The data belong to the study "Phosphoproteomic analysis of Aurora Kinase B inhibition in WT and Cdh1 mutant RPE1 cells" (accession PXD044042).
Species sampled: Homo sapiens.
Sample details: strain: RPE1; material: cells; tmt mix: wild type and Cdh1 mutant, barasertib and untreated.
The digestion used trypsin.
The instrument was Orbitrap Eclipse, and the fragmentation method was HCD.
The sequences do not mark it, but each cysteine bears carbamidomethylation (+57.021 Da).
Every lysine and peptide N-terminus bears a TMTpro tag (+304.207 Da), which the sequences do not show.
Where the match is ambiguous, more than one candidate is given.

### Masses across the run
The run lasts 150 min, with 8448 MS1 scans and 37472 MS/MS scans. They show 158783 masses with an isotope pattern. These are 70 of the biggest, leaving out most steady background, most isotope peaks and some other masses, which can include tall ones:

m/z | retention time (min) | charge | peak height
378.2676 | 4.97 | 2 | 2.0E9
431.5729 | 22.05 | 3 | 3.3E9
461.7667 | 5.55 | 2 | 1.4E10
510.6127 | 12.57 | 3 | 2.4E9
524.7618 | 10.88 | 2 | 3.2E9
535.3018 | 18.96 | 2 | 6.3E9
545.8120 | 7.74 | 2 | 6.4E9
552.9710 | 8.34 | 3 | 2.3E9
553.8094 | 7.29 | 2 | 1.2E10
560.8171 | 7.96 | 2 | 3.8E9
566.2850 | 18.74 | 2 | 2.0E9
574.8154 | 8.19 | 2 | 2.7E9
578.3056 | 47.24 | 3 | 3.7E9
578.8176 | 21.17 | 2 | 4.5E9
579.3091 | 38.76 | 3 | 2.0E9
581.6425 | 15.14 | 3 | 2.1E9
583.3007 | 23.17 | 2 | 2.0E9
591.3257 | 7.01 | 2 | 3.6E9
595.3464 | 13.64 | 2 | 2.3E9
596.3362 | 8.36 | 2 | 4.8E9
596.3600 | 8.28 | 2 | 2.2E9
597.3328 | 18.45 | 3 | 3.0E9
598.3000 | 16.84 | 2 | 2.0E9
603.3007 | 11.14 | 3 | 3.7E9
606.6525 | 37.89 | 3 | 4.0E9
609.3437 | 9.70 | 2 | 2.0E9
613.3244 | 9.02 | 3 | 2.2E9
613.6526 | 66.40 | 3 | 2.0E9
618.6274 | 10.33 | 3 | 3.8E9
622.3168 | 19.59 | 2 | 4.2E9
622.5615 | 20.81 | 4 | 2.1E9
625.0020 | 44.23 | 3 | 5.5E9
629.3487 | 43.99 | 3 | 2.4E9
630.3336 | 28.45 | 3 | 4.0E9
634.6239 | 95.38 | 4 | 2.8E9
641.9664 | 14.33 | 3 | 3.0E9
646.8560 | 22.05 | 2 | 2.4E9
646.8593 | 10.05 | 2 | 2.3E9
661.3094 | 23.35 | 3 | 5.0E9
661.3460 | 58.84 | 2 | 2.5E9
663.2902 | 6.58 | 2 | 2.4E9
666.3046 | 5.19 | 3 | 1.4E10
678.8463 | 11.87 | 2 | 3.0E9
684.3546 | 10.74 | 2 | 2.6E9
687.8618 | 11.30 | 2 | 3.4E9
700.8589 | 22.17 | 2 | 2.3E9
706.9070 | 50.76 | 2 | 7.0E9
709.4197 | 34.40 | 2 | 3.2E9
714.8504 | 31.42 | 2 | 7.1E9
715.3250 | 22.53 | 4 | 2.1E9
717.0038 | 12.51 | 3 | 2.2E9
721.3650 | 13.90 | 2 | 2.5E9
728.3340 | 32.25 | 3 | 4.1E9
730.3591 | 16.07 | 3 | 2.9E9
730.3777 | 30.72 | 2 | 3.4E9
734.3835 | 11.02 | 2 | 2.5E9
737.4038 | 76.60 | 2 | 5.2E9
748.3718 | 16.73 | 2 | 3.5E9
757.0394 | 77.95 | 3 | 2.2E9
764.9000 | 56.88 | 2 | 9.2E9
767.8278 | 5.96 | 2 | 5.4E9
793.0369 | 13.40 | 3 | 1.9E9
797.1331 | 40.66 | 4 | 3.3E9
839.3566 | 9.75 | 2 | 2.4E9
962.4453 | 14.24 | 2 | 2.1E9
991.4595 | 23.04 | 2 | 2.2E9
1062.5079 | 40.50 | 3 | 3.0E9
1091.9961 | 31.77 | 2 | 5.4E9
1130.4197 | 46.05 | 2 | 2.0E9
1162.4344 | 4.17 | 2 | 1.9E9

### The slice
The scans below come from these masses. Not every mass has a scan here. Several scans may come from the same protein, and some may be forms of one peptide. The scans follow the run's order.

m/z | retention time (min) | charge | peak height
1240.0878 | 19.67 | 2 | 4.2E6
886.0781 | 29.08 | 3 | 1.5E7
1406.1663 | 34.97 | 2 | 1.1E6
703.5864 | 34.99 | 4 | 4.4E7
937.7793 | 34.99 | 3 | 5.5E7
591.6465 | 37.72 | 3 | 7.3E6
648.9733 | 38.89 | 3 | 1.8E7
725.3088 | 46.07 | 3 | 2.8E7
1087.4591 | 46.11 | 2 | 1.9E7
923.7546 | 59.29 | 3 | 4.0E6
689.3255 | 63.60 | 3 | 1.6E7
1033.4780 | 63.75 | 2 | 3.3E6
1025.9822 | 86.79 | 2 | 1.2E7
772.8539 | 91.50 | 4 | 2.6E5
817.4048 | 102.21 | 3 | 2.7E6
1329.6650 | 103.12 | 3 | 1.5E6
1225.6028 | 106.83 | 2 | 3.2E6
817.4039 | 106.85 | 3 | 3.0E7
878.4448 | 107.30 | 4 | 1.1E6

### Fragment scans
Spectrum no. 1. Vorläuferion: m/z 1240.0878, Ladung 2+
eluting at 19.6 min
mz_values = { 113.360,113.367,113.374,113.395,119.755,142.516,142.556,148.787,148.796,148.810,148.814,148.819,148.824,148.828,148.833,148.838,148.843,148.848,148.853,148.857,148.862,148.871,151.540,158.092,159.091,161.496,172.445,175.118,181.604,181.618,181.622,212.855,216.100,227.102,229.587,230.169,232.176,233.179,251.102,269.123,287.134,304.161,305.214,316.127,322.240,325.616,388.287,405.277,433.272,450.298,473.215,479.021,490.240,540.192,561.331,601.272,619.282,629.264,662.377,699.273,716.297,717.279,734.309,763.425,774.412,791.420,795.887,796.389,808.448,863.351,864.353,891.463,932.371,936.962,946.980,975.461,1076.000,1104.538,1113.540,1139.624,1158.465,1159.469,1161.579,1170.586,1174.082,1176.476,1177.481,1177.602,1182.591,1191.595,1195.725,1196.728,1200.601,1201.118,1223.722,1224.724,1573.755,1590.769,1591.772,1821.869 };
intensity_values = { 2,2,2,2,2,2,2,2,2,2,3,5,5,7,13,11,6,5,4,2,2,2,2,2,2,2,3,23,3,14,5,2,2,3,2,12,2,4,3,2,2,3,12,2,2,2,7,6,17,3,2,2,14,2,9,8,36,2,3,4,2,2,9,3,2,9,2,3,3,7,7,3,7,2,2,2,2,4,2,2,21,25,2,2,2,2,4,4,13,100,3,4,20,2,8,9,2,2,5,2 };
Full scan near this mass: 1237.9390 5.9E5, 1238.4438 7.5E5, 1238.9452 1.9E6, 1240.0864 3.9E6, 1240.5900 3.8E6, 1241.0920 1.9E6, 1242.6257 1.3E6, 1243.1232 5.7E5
Assigned peaks: 619.28 (y4); 1159.47 (y9-98 M+1); 175.12 (y1); 1158.47 (y9-98); 433.27 (b1); 490.24 (y3); 305.21 (intact tag); 734.31 (y5); 561.33 (b2); 1224.72 (b5 M+1); 791.42 (b4); 1223.72 (b5); 601.27 (y4-18); 932.37 (y7-98); 864.35 (y6 M+1); 863.35 (y6); 405.28 (a1); 1196.73 (a5 M+1); 796.39 (y10-98(2+) M+1); 1195.73 (a5); 662.38 (b3); 304.16 (y2); 763.43 (a4); 158.09 (y1-17); 159.09 (immonium W); 1590.77 (y10-98); 473.22 (y3-17); 717.28 (y5-17); 795.89 (y10-98(2+)); 287.13 (y2-17); 716.30 (y5-18)
Candidate peptides: {"QQTEKPES(ph)EDEWER": 0.99}

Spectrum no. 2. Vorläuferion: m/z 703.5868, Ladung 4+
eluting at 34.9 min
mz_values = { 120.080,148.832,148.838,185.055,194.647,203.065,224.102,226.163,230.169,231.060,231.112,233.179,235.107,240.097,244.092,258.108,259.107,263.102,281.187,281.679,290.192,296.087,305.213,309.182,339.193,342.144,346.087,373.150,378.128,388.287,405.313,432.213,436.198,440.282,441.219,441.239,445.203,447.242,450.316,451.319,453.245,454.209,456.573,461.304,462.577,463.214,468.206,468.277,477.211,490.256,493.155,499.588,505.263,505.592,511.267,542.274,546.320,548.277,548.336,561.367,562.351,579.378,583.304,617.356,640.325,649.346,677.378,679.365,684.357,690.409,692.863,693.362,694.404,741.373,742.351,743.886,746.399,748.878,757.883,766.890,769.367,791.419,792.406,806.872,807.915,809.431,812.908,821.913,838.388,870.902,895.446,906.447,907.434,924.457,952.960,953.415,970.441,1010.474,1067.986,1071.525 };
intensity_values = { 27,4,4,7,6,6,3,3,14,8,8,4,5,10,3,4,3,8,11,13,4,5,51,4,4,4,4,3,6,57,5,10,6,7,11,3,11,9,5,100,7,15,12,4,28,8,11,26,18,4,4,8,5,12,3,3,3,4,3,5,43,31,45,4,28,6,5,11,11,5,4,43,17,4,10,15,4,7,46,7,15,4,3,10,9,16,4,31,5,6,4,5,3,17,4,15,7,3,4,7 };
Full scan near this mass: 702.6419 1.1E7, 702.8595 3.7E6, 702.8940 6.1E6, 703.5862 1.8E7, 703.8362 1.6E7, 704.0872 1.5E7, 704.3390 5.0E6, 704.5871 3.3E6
Assigned peaks: 451.32 (y1); 305.21 (intact tag); 757.88 (b8-98(2+)); 583.30 (b2); 562.35 (y2-17); 693.36 (b7-98(2+)); 579.38 (y2); 821.91 (b9-98(2+)); 640.33 (b3); 120.08 (immonium F); 468.28 (b1); 924.46 (y5); 694.40 (y3); 809.43 (y4); 953.42 (b6-98); 769.37 (b4); 281.68 (y2-17(2+)); 742.35 (b7(2+)); 240.10 (internal EQ-18); 806.87 (b8(2+)); 231.06 (internal DD); 263.10 (internal FD); 1071.53 (y6); 440.28 (a1); 870.90 (b9(2+)); 378.13 (internal FDD); 203.07 (internal DD-28); 906.45 (y5-18); 838.39 (b5-98); 690.41 (internal KEQ); 235.11 (internal FD-28); 561.37 (y2-18); 677.38 (y3-17); 346.09 (internal DDD); 493.16 (internal FDDD); 741.37 (a4); 339.19 (y3-17(2+)); 1067.99 (b13-98(2+)); 258.11 (internal EQ); 290.19 (y2(2+)); 895.45 (b10-98(2+)); 791.42 (y4-18); 952.96 (b11-98(2+)); 548.34 (internal DK); 226.16 (y1(2+)); 1010.47 (b12-98(2+)); 792.41 (y4-17); 907.43 (y5-17); 244.09 (internal DQ)
Candidate peptides: {"YDGES(ph)DKEQFDDDQK": 0.99}

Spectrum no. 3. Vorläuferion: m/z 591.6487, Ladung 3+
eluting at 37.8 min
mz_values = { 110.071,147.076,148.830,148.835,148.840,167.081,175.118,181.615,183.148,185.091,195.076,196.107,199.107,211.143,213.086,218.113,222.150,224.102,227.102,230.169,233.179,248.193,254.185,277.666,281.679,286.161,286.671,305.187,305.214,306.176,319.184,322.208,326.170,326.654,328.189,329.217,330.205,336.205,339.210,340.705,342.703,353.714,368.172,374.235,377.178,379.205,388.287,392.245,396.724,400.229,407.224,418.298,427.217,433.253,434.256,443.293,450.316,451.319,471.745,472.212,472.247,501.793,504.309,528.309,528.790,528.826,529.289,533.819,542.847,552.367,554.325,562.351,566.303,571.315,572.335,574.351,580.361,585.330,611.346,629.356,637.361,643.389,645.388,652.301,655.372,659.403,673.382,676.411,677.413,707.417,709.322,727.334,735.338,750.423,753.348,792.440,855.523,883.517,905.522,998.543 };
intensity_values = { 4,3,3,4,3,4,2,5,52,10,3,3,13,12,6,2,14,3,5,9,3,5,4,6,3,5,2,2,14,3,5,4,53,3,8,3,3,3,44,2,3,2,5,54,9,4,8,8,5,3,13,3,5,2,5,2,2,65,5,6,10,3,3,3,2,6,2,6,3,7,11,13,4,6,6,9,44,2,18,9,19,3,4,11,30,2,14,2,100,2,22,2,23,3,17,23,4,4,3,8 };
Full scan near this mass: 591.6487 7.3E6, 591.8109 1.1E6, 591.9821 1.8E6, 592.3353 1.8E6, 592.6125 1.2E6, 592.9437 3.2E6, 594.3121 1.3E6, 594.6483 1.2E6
Assigned peaks: 677.41 (y3); 451.32 (y1); 326.17 (internal PID); 580.36 (y2); 339.21 (y3(2+)); 792.44 (y4); 753.35 (b4-18); 673.38 (b4-98); 305.21 (intact tag); 562.35 (y2-18); 652.30 (b3-18); 998.54 (b7-98); 572.34 (b3-98); 472.21 (b1); 396.72 (y4(2+)); 427.22 (internal TPID); 883.52 (b6-98); 281.68 (y2-18(2+)); 330.21 (y3-18(2+)); 501.79 (y6(2+)); 905.52 (y5); 659.40 (y3-18)
Candidate peptides: {"S(ph)PTTPIDPEK": 0.98}

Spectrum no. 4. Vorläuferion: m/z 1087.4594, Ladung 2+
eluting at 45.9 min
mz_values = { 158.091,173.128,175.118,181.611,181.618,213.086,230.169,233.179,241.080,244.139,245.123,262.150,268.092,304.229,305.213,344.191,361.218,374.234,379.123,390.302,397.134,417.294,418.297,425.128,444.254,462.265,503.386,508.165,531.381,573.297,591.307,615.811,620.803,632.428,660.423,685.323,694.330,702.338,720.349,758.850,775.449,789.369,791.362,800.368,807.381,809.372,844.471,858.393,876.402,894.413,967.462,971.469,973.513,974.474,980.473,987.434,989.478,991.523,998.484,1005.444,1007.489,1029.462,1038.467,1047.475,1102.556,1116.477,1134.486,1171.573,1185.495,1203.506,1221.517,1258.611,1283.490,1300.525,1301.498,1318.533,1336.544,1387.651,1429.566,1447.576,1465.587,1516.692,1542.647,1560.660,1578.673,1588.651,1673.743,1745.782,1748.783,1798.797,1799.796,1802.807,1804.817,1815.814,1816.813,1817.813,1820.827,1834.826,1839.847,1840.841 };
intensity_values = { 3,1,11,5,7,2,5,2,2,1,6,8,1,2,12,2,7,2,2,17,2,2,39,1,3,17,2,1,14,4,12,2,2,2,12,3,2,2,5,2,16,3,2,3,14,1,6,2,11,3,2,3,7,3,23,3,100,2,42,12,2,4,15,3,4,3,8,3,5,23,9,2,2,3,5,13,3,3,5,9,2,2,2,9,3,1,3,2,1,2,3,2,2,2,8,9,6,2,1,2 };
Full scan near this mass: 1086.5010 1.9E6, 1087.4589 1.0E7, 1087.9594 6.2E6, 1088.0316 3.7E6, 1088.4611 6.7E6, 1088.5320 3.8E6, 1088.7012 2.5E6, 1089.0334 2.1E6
Assigned peaks: 418.30 (b1); 390.30 (a1); 462.27 (y4); 775.45 (b4); 1038.47 (parent-98(2+)); 531.38 (b2); 807.38 (y7); 591.31 (y5); 305.21 (intact tag); 660.42 (b3); 1005.44 (y9-98); 876.40 (y8-98); 175.12 (y1); 1134.49 (y10-98); 262.15 (y2); 973.51 (b6-98); 361.22 (y3); 844.47 (b5-98); 245.12 (y2-17); 720.35 (y6); 573.30 (y5-18); 1102.56 (b7-98); 158.09 (y1-17); 789.37 (y7-18); 444.25 (y4-18); 632.43 (a3); 702.34 (y6-18); 344.19 (y3-17); 503.39 (a2); 244.14 (y2-18)
Candidate peptides: {"LLEDS(ph)EES(ph)SEETVSR": 0.90, "LLEDS(ph)EESS(ph)EETVSR": 0.10}

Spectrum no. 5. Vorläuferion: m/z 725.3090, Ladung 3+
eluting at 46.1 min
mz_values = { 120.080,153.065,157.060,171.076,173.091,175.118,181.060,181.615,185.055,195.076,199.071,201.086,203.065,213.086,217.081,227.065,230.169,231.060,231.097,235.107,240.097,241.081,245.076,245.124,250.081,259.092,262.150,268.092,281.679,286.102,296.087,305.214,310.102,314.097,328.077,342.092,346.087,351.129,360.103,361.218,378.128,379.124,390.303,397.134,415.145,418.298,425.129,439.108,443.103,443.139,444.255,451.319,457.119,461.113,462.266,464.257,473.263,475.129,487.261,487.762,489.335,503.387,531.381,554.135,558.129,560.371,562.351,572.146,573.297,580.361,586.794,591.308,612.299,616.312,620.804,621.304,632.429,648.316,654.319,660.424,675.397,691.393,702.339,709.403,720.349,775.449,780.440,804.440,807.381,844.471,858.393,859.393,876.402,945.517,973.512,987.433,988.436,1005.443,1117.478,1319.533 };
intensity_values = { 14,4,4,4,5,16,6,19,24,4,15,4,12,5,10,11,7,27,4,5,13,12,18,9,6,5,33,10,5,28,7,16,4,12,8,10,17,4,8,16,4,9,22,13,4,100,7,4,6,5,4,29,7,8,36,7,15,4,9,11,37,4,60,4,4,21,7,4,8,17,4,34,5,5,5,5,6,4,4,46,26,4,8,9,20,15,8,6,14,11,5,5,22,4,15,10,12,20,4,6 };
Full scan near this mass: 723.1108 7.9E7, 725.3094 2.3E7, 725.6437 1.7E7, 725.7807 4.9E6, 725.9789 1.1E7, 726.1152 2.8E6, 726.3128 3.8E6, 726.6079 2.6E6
The same neutral mass as scan 4, at another charge and at about the same time. Recurring here: scan 4's b4, y1, y2, y3, y4, y5, y6 and y7.
Assigned peaks: 418.30 (b1); 531.38 (b2); 660.42 (b3); 462.27 (y4); 591.31 (y5); 262.15 (y2); 876.40 (y8-98); 390.30 (a1); 720.35 (y6); 1005.44 (y9-98); 245.08 (internal ED); 305.21 (intact tag); 361.22 (y3); 175.12 (y1); 199.07 (internal SE-18); 973.51 (b6-98); 775.45 (b4); 807.38 (y7); 241.08 (internal EE-18); 227.07 (internal ED-18); 844.47 (b5-98); 217.08 (internal SE); 245.12 (y2-17); 702.34 (y6-18); 573.30 (y5-18); 632.43 (a3); 259.09 (internal EE); 213.09 (internal ET-18); 231.10 (internal ET); 503.39 (a2); 444.26 (y4-18)
Candidate peptides: {"LLEDS(ph)EES(ph)SEETVSR": 0.98}

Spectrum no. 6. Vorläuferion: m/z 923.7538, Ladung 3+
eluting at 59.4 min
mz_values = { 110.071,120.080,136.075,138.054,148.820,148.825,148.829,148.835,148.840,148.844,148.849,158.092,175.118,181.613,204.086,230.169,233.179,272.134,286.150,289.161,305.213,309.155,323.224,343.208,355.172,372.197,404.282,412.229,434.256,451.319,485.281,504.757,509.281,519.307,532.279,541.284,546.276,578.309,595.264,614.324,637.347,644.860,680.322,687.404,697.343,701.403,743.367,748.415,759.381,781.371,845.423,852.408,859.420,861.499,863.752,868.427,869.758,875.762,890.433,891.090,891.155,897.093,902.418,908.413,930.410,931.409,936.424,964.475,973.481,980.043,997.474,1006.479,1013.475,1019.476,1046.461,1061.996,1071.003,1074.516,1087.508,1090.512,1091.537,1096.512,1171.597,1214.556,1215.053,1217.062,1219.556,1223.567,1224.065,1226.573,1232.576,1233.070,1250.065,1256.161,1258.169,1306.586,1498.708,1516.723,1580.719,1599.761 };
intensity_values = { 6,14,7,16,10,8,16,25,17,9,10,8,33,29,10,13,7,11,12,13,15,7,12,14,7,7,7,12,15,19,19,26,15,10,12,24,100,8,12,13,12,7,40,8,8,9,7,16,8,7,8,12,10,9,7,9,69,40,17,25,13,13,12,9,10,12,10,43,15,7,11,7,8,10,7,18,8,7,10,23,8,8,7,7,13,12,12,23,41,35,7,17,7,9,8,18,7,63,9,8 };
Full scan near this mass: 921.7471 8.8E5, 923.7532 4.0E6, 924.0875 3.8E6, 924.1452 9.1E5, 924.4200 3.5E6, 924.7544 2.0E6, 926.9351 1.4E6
Assigned peaks: 546.28 (b7-98(2+)); 1516.72 (y13-64); 680.32 (b3); 175.12 (y1); 504.76 (b6(2+)); 891.09 (parent-98(3+)); 1090.51 (y9-64); 485.28 (y4-64); 1062.00 (b16-98(2+)); 1306.59 (y11-64); 890.43 (y7-64); 434.26 (b1); 305.21 (intact tag); 120.08 (immonium F); 614.32 (y5-64); 289.16 (y2); 852.41 (b5); 595.26 (b7(2+)); 1219.56 (y10-64); 902.42 (parent-64(3+)); 997.47 (b15-98(2+)); 272.13 (y2-17); 1019.48 (y8-64); 936.42 (y7-18); 859.42 (b13-98(2+)); 1580.72 (y13); 908.41 (b13(2+)); 1091.54 (b7-98); 158.09 (y1-17); 759.38 (b11-98(2+)); 781.37 (b4); 743.37 (y6-64); 372.20 (y3-64); 1046.46 (b15(2+))
Candidate peptides: {"EMDTART(ph)PLSEAEFEEIM(ox)NR": 0.99}

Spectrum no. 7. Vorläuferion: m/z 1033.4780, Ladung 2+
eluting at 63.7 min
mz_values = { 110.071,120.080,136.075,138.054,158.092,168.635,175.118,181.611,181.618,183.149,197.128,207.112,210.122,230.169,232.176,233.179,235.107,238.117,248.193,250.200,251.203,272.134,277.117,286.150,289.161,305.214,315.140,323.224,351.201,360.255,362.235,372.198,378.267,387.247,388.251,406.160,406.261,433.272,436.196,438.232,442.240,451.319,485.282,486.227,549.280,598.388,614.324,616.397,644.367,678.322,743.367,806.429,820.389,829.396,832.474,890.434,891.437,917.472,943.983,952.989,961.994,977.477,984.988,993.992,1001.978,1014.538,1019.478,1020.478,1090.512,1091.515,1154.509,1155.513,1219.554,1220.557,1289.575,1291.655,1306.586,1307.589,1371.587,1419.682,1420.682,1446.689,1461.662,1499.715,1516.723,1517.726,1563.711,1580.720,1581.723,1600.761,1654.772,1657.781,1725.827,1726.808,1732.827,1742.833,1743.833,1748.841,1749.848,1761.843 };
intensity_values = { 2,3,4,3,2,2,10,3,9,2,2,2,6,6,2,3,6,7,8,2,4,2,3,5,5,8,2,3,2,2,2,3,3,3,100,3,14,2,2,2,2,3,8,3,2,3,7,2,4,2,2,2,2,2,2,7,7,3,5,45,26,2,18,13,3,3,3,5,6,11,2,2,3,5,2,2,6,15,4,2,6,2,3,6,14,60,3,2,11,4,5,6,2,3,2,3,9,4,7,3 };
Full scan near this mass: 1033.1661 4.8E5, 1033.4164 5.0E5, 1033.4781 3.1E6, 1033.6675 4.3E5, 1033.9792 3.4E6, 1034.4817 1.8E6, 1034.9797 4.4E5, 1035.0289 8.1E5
Against scan 6, the neutral mass is about 703.30 Da lighter. The peaks in common include scan 6's y1, y2 and y13.
Assigned peaks: 1516.72 (y13-64); 175.12 (y1); 305.21 (intact tag); 485.28 (y4-64); 891.44 (y7-64 M+1); 890.43 (y7-64); 614.32 (y5-64); 1306.59 (y11-64); 1090.51 (y9-64); 289.16 (y2); 372.20 (y3-64); 486.23 (b1); 1019.48 (y8-64); 1219.55 (y10-64); 120.08 (immonium F); 1014.54 (b7-98); 598.39 (b3-98); 1419.68 (b10-98); 272.13 (y2-17); 678.32 (y5); 1155.51 (y9 M+1); 158.09 (y1-17); 743.37 (y6-64); 1580.72 (y13); 1154.51 (y9); 436.20 (y3); 549.28 (y4)
Candidate peptides: {"T(ph)PLSEAEFEEIM(ox)NR": 0.55, "TPLS(ph)EAEFEEIM(ox)NR": 0.30}

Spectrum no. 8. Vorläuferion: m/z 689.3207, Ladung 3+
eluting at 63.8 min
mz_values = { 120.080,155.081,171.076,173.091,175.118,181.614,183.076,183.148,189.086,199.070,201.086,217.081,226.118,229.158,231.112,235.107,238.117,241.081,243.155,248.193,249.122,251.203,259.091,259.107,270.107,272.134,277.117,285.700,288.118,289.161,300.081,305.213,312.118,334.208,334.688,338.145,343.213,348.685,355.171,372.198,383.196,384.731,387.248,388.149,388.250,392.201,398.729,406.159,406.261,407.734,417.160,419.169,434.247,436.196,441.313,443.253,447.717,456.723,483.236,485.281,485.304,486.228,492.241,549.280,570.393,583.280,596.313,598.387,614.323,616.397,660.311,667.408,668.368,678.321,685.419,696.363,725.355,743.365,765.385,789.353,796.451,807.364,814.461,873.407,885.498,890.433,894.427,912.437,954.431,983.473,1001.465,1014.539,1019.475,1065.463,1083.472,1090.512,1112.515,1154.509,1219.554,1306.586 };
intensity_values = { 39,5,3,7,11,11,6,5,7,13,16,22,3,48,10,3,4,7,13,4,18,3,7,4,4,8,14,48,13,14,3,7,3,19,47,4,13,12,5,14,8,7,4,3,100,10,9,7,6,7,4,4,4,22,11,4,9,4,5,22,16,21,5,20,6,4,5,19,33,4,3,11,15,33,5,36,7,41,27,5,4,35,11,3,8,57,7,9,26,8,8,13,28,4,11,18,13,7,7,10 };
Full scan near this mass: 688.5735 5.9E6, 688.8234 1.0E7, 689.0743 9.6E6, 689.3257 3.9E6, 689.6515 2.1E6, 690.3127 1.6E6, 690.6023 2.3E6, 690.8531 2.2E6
Assigned peaks: 890.43 (y7-64); 743.37 (y6-64); 120.08 (immonium F); 696.36 (b3); 807.36 (y6); 614.32 (y5-64); 678.32 (y5); 1019.48 (y8-64); 765.39 (b4-18); 954.43 (y7); 485.28 (y4-64); 436.20 (y3); 486.23 (b1); 549.28 (y4); 598.39 (b3-98); 1090.51 (y9-64); 485.30 (b2-98); 668.37 (a3); 372.20 (y3-64); 289.16 (y2); 288.12 (internal SEA); 1112.52 (b7); 1014.54 (b7-98); 1083.47 (y8); 814.46 (b5-98); 175.12 (y1); 1306.59 (y11-64); 912.44 (b5); 885.50 (b6-98); 983.47 (b6); 272.13 (y2-17); 894.43 (b5-18); 406.16 (internal EFE); 1154.51 (y9); 305.21 (intact tag); 1219.55 (y10-64); 789.35 (y6-18); 685.42 (b4-98); 1065.46 (y8-18); 419.17 (y3-17); 270.11 (internal SEA-18); 417.16 (internal SEAE); 583.28 (b2); 388.15 (internal EFE-18); 660.31 (y5-18)
Candidate peptides: {"T(ph)PLSEAEFEEIM(ox)NR": 0.99}

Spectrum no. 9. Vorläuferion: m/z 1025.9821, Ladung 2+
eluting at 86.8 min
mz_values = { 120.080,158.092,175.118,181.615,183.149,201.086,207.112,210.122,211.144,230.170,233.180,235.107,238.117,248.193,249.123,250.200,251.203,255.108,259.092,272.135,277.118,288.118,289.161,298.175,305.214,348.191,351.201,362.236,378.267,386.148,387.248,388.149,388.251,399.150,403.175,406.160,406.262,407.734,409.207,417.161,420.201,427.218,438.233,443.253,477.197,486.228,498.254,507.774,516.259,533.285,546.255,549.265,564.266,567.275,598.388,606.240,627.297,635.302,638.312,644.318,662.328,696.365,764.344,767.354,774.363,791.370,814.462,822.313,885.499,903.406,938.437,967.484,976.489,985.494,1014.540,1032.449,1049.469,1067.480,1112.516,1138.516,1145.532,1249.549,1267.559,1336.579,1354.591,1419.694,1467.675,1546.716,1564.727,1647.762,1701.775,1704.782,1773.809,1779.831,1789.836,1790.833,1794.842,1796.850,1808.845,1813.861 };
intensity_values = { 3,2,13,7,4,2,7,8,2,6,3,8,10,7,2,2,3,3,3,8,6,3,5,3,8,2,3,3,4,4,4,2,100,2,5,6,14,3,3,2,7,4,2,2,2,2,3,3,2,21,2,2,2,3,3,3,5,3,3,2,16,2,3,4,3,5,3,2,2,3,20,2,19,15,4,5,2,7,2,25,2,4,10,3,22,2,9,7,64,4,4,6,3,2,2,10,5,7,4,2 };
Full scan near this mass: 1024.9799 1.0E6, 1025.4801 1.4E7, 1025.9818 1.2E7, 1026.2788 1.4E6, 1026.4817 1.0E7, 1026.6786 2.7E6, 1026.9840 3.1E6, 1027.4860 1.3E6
Assigned peaks: 1564.73 (y13); 1138.52 (y9); 1354.59 (y11); 533.29 (y4); 938.44 (y7); 976.49 (parent-98(2+)); 662.33 (y5); 175.12 (y1); 1267.56 (y10); 1467.68 (y12); 272.14 (y2-17); 305.21 (intact tag); 1067.48 (y8); 420.20 (y3); 1546.72 (y13-18); 406.16 (internal EFE); 277.12 (internal EF); 627.30 (internal PLSEAE); 791.37 (y6); 289.16 (y2); 403.18 (y3-17); 1014.54 (b7-98); 1249.55 (y10-18); 183.15 (internal PL-28); 427.22 (internal PLSE); 120.08 (immonium F); 498.25 (internal PLSEA); 259.09 (internal EE); 814.46 (b5-98); 1336.58 (y11-18); 288.12 (internal SEA); 298.18 (internal PLS); 598.39 (b3-98); 417.16 (internal SEAE); 158.09 (y1-17); 201.09 (internal EA); 211.14 (internal PL); 644.32 (y5-18); 486.23 (b1); 1049.47 (y8-18); 885.50 (b6-98); 516.26 (y4-17); 1112.52 (b7); 1419.69 (b10-98); 696.37 (b3); 388.15 (internal EFE-18); 477.20 (internal EAEF); 249.12 (internal EF-28)
Candidate peptides: {"T(ph)PLSEAEFEEIMNR picked at isotope +1": 0.99}

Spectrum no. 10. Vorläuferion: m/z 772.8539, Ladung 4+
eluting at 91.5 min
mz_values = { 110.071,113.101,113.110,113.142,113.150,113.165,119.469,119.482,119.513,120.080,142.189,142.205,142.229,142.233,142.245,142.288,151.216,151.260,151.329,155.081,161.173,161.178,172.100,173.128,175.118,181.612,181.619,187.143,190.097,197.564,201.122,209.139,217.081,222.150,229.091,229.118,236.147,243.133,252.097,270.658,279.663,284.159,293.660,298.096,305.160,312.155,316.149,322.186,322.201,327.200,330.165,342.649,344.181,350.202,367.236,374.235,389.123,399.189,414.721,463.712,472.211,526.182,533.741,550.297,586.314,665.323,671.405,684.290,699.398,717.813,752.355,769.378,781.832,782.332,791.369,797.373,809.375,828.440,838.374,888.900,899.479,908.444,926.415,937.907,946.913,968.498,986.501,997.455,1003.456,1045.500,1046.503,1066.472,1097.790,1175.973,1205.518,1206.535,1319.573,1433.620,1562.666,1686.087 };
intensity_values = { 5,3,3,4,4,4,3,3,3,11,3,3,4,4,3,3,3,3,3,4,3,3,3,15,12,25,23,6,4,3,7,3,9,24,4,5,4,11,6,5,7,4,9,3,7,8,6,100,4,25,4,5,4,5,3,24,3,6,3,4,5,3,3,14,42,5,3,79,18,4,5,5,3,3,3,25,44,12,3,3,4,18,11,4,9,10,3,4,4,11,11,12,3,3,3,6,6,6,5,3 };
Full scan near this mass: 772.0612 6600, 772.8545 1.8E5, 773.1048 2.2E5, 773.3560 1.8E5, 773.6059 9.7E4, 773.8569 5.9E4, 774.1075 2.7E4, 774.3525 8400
Assigned peaks: 322.19 (y2); 684.29 (b3); 809.38 (y7); 586.31 (b3-98); 797.37 (b4); 908.44 (y8); 699.40 (b4-98); 173.13 (internal SL-28); 550.30 (y4); 1066.47 (b7-18); 175.12 (y1); 828.44 (b5-98); 120.08 (immonium F); 926.42 (b5); 1046.50 (y9 M+1); 1045.50 (y9); 243.13 (internal LE); 217.08 (internal DT); 312.16 (internal LDT-18); 305.16 (y2-17); 201.12 (internal SL); 316.15 (internal SLD); 1433.62 (y12); 1319.57 (y11); 110.07 (immonium H); 472.21 (b1); 665.32 (y5); 1562.67 (y13); 752.36 (y6); 769.38 (a4); 229.12 (internal DL); 937.91 (y16-17(2+)); 997.46 (b6); 229.09 (internal NN); 899.48 (b6-98); 344.18 (internal TLE); 330.17 (internal LDT); 298.10 (internal CH); 986.50 (b7-98); 888.90 (y15(2+)); 782.33 (y13(2+) M+1); 791.37 (y7-18); 838.37 (y14(2+)); 526.18 (internal NNCH); 389.12 (internal NNC); 781.83 (y13(2+))
Candidate peptides: {"S(ph)PDLEASLDTLENNCHVGSDIDFR": 0.99}

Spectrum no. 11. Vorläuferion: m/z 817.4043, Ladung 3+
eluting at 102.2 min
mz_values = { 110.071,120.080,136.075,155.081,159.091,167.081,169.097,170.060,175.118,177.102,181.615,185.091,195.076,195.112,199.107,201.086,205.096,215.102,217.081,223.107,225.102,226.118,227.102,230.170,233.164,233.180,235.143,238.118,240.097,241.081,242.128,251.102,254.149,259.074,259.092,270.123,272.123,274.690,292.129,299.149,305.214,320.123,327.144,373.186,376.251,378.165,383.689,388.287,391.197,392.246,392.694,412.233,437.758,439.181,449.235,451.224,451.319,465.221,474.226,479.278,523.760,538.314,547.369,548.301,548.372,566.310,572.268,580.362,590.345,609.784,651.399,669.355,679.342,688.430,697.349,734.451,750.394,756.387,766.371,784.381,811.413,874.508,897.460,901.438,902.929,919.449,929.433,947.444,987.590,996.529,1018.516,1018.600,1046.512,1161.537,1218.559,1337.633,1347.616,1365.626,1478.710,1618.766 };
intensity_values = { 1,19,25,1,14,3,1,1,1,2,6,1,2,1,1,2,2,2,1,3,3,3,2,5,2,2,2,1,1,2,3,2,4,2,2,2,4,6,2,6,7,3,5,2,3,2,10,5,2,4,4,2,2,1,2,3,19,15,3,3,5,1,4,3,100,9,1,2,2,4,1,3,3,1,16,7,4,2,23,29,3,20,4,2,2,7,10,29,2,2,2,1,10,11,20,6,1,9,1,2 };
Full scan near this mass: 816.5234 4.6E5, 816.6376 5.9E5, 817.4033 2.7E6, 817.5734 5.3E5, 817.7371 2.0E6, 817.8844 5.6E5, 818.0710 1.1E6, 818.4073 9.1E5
Assigned peaks: 548.37 (y2); 947.44 (b6); 784.38 (b5); 136.08 (immonium Y); 766.37 (b5-18); 874.51 (y5-98); 1218.56 (b9); 451.32 (y1); 120.08 (immonium F); 697.35 (b4); 159.09 (immonium W); 1161.54 (b8); 1046.51 (b7); 929.43 (b6-18); 1365.63 (b10); 566.31 (b3); 305.21 (intact tag); 734.45 (y3); 919.45 (a6); 1337.63 (a10); 274.69 (y2(2+)); 272.12 (internal VDG); 392.25 (b1); 897.46 (y4-18); 548.30 (b3-18); 479.28 (b2); 669.36 (a4); 320.12 (internal DGF); 679.34 (b4-18); 223.11 (internal SY-28); 378.17 (internal YVD); 987.59 (y6-98); 1018.52 (a7); 215.10 (internal VD); 437.76 (y5-98(2+)); 756.39 (a5); 177.10 (internal GF-28); 251.10 (internal SY); 1618.77 (b13-98); 205.10 (internal GF); 449.24 (y4-18(2+)); 1347.62 (b10-18); 538.31 (a3); 1478.71 (b11)
Candidate peptides: {"SSSMSYVDGFIGT(ph)WPK": 0.99}

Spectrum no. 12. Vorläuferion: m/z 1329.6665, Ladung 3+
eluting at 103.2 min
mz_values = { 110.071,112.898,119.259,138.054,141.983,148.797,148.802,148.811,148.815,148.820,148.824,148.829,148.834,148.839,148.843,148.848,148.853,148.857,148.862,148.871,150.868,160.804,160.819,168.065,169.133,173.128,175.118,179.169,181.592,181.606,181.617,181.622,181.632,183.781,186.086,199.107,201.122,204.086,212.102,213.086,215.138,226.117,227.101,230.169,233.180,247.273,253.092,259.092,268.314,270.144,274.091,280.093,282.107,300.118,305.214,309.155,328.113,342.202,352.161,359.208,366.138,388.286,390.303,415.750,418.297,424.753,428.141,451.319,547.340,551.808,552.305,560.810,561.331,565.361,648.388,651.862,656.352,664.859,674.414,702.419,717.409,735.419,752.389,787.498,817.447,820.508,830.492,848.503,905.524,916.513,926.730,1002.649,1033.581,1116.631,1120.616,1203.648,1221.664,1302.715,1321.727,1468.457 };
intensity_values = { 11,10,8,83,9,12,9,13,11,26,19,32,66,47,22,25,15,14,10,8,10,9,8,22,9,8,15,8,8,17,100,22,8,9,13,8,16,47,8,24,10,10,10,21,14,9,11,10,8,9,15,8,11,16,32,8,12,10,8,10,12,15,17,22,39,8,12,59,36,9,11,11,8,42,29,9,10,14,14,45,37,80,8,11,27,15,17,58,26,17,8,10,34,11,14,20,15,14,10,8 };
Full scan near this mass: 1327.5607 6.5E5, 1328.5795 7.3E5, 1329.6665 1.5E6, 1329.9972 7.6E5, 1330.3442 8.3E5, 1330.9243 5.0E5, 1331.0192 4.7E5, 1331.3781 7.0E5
Assigned peaks: 735.42 (b4); 451.32 (y1); 848.50 (b5); 702.42 (y3); 565.36 (y2); 418.30 (b1); 717.41 (b4-18); 547.34 (b2); 1033.58 (b7); 305.21 (intact tag); 648.39 (b3); 817.45 (y4); 905.52 (b6); 1203.65 (b9-98); 830.49 (b5-18); 916.51 (y5); 390.30 (a1); 300.12 (internal PDS); 820.51 (a5); 664.86 (y9(2+)); 1120.62 (b8); 1302.72 (b10-98); 110.07 (immonium H); 1116.63 (y7); 282.11 (internal PDS-18); 342.20 (internal IID); 656.35 (y9-17(2+)); 352.16 (internal VDH)
Candidate peptides: {"IETSIGQST(ph)VIIDLTEDSNEQPDSLVDHNK picked at isotope +1": 0.70, "IETSIGQSTVIIDLTEDS(ph)NEQPDSLVDHNK picked at isotope +1": 0.15, "IETSIGQSTVIIDLT(ph)EDSNEQPDSLVDHNK picked at isotope +1": 0.10}

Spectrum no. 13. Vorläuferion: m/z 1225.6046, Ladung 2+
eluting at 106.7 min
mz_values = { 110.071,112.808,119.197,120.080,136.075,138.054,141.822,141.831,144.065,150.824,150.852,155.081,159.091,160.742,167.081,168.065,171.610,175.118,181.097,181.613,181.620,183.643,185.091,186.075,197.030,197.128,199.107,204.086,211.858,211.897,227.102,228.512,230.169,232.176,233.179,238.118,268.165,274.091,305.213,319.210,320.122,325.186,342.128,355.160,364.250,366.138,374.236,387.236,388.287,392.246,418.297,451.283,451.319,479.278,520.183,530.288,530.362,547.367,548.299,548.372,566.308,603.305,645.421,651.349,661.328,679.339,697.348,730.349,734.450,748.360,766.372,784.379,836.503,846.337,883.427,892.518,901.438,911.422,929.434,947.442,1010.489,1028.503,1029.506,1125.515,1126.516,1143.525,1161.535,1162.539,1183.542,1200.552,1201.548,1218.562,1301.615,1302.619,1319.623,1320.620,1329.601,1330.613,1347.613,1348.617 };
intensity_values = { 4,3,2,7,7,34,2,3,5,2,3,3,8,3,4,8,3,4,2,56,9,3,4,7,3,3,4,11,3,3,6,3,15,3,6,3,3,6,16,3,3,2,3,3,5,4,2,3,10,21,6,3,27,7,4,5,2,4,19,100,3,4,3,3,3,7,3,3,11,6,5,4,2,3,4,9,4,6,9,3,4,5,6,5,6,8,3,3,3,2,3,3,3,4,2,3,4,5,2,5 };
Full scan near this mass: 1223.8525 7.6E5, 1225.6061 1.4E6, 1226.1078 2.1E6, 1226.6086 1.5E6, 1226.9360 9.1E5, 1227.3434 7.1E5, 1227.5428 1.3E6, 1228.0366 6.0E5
The same neutral mass as scan 11, in a different charge state, but 4 min later. A modification may sit on another residue here, which would move the fragments between the two sites. Shared peaks include scan 11's b1, b2, b3, b4, y1, y2 and y3.
Assigned peaks: 548.37 (y2); 451.32 (y1); 392.25 (b1); 548.30 (b3-18); 305.21 (intact tag); 734.45 (y3); 929.43 (b6-98); 892.52 (y5); 1143.53 (b8-98); 159.09 (immonium W); 136.08 (immonium Y); 120.08 (immonium F); 679.34 (b4-18); 479.28 (b2); 364.25 (a1); 766.37 (b5-98); 1028.50 (b7-98); 320.12 (internal DGF); 697.35 (b4); 1201.55 (b9-98 M+1); 846.34 (b5-18); 566.31 (b3); 451.28 (a2); 1200.55 (b9-98); 1347.61 (b10-98); 530.36 (y2-18)
Candidate peptides: {"SSSMS(ph)YVDGFIGTWPK": 0.90}

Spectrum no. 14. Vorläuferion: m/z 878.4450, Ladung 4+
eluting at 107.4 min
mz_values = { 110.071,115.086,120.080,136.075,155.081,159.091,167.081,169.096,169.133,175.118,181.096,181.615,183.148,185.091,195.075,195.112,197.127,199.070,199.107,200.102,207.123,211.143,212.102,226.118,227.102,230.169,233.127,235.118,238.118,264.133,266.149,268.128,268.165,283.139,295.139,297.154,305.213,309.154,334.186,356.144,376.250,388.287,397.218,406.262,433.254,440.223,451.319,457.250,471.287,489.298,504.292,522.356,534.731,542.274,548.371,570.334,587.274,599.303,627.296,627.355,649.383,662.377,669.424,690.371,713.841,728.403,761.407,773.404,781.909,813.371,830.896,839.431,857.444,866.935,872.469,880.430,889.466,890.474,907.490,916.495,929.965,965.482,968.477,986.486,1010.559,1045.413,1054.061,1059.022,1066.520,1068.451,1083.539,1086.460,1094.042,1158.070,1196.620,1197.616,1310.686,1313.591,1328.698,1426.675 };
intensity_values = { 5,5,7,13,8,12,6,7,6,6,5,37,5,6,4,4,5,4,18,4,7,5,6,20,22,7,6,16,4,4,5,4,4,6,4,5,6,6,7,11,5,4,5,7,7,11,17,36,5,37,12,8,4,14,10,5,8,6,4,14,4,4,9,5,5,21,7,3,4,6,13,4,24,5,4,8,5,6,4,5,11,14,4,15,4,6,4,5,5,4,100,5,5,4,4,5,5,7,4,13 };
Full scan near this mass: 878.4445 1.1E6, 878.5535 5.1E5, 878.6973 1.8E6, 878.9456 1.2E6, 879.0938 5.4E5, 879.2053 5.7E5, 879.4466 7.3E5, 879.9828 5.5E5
Assigned peaks: 1083.54 (y10); 489.30 (b2-98); 457.25 (y4); 857.44 (y8); 227.10 (internal PE); 728.40 (y7); 226.12 (internal PQ); 199.11 (internal PE-28); 235.12 (internal PH); 986.49 (y9); 965.48 (b15(2+)); 627.36 (y6); 542.27 (y10(2+)); 1426.68 (b10); 830.90 (b12(2+)); 159.09 (immonium W); 504.29 (internal PHVVA); 440.22 (y4-17); 356.14 (internal PEE); 929.97 (b14(2+)); 880.43 (b13(2+)); 587.27 (b2); 334.19 (internal PHV); 207.12 (internal PH-28); 433.25 (internal PHVV); 1313.59 (b9); 406.26 (b1); 813.37 (b4); 305.21 (intact tag); 283.14 (internal PQG); 175.12 (y1); 570.33 (y5); 110.07 (immonium H); 916.50 (b15-98(2+)); 1197.62 (y11 M+1); 1086.46 (b7); 183.15 (internal IP-28); 1066.52 (y10-17); 1094.04 (b17(2+)); 690.37 (internal PHVVAW); 211.14 (internal IP); 1158.07 (b18(2+)); 200.10 (internal AQ); 839.43 (y8-18); 781.91 (b12-98(2+)); 1068.45 (b7-18); 1196.62 (y11); 968.48 (y9-18); 1328.70 (b10-98); 627.30 (internal PEETGL); 268.17 (internal GLP)
Candidate peptides: {"TT(ph)PEGSELNIPHVVAWAQIPEETGLPQGR": 0.98}

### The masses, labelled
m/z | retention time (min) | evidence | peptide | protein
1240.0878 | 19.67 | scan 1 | QQTEKPES(ph)EDEWER | DHX16
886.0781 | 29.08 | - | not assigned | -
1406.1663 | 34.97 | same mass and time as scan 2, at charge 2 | YDGES(ph)DKEQFDDDQK | CAMSAP2
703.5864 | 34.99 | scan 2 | YDGES(ph)DKEQFDDDQK | CAMSAP2
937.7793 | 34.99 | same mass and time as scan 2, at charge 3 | YDGES(ph)DKEQFDDDQK | CAMSAP2
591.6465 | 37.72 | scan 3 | S(ph)PTTPIDPEK | CAMSAP2
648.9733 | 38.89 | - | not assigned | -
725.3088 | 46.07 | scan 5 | LLEDS(ph)EES(ph)SEETVSR | DHX16
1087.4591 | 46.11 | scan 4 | LLEDS(ph)EES(ph)SEETVSR (site uncertain) | DHX16
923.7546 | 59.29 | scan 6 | EMDTART(ph)PLSEAEFEEIM(ox)NR | CPSF6
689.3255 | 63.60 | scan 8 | T(ph)PLSEAEFEEIM(ox)NR | CPSF6
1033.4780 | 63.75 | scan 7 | T(ph)PLSEAEFEEIM(ox)NR (site uncertain) | CPSF6
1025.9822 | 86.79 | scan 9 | T(ph)PLSEAEFEEIMNR picked at isotope +1 | CPSF6
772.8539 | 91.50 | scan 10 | S(ph)PDLEASLDTLENNCHVGSDIDFR | CHAF1A
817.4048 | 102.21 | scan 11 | SSSMSYVDGFIGT(ph)WPK | CAMSAP2
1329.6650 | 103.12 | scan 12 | IETSIGQST(ph)VIIDLTEDSNEQPDSLVDHNK picked at isotope +1 (site uncertain) | CHAF1A
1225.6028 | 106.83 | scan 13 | SSSMS(ph)YVDGFIGTWPK | CAMSAP2
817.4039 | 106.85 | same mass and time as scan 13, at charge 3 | SSSMS(ph)YVDGFIGTWPK | CAMSAP2
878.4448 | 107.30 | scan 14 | TT(ph)PEGSELNIPHVVAWAQIPEETGLPQGR | CAMSAP2

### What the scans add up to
- Scans 1, 4 and 5: 2 peptides of Pre-mRNA-splicing factor ATP-dependent RNA helicase DHX16 (DHX16, O60231). These scans cover residues 99-113 and 153-166 of its 1041 residues.
- Scans 2, 3, 11, 13 and 14: 4 peptides of Calmodulin-regulated spectrin-associated protein 2 (CAMSAP2, Q08AD1). These scans cover residues 414-429, 723-751, 862-871 and 1144-1158 of its 1489 residues.
- Scans 6, 7, 8 and 9: 2 peptides of Cleavage and polyadenylation specificity factor subunit 6 (CPSF6, Q16630). These scans cover residues 401-420 of its 551 residues.
- Scans 10 and 12: 2 peptides of Chromatin assembly factor 1 subunit A (CHAF1A, Q13111). These scans cover residues 65-88 and 106-135 of its 956 residues.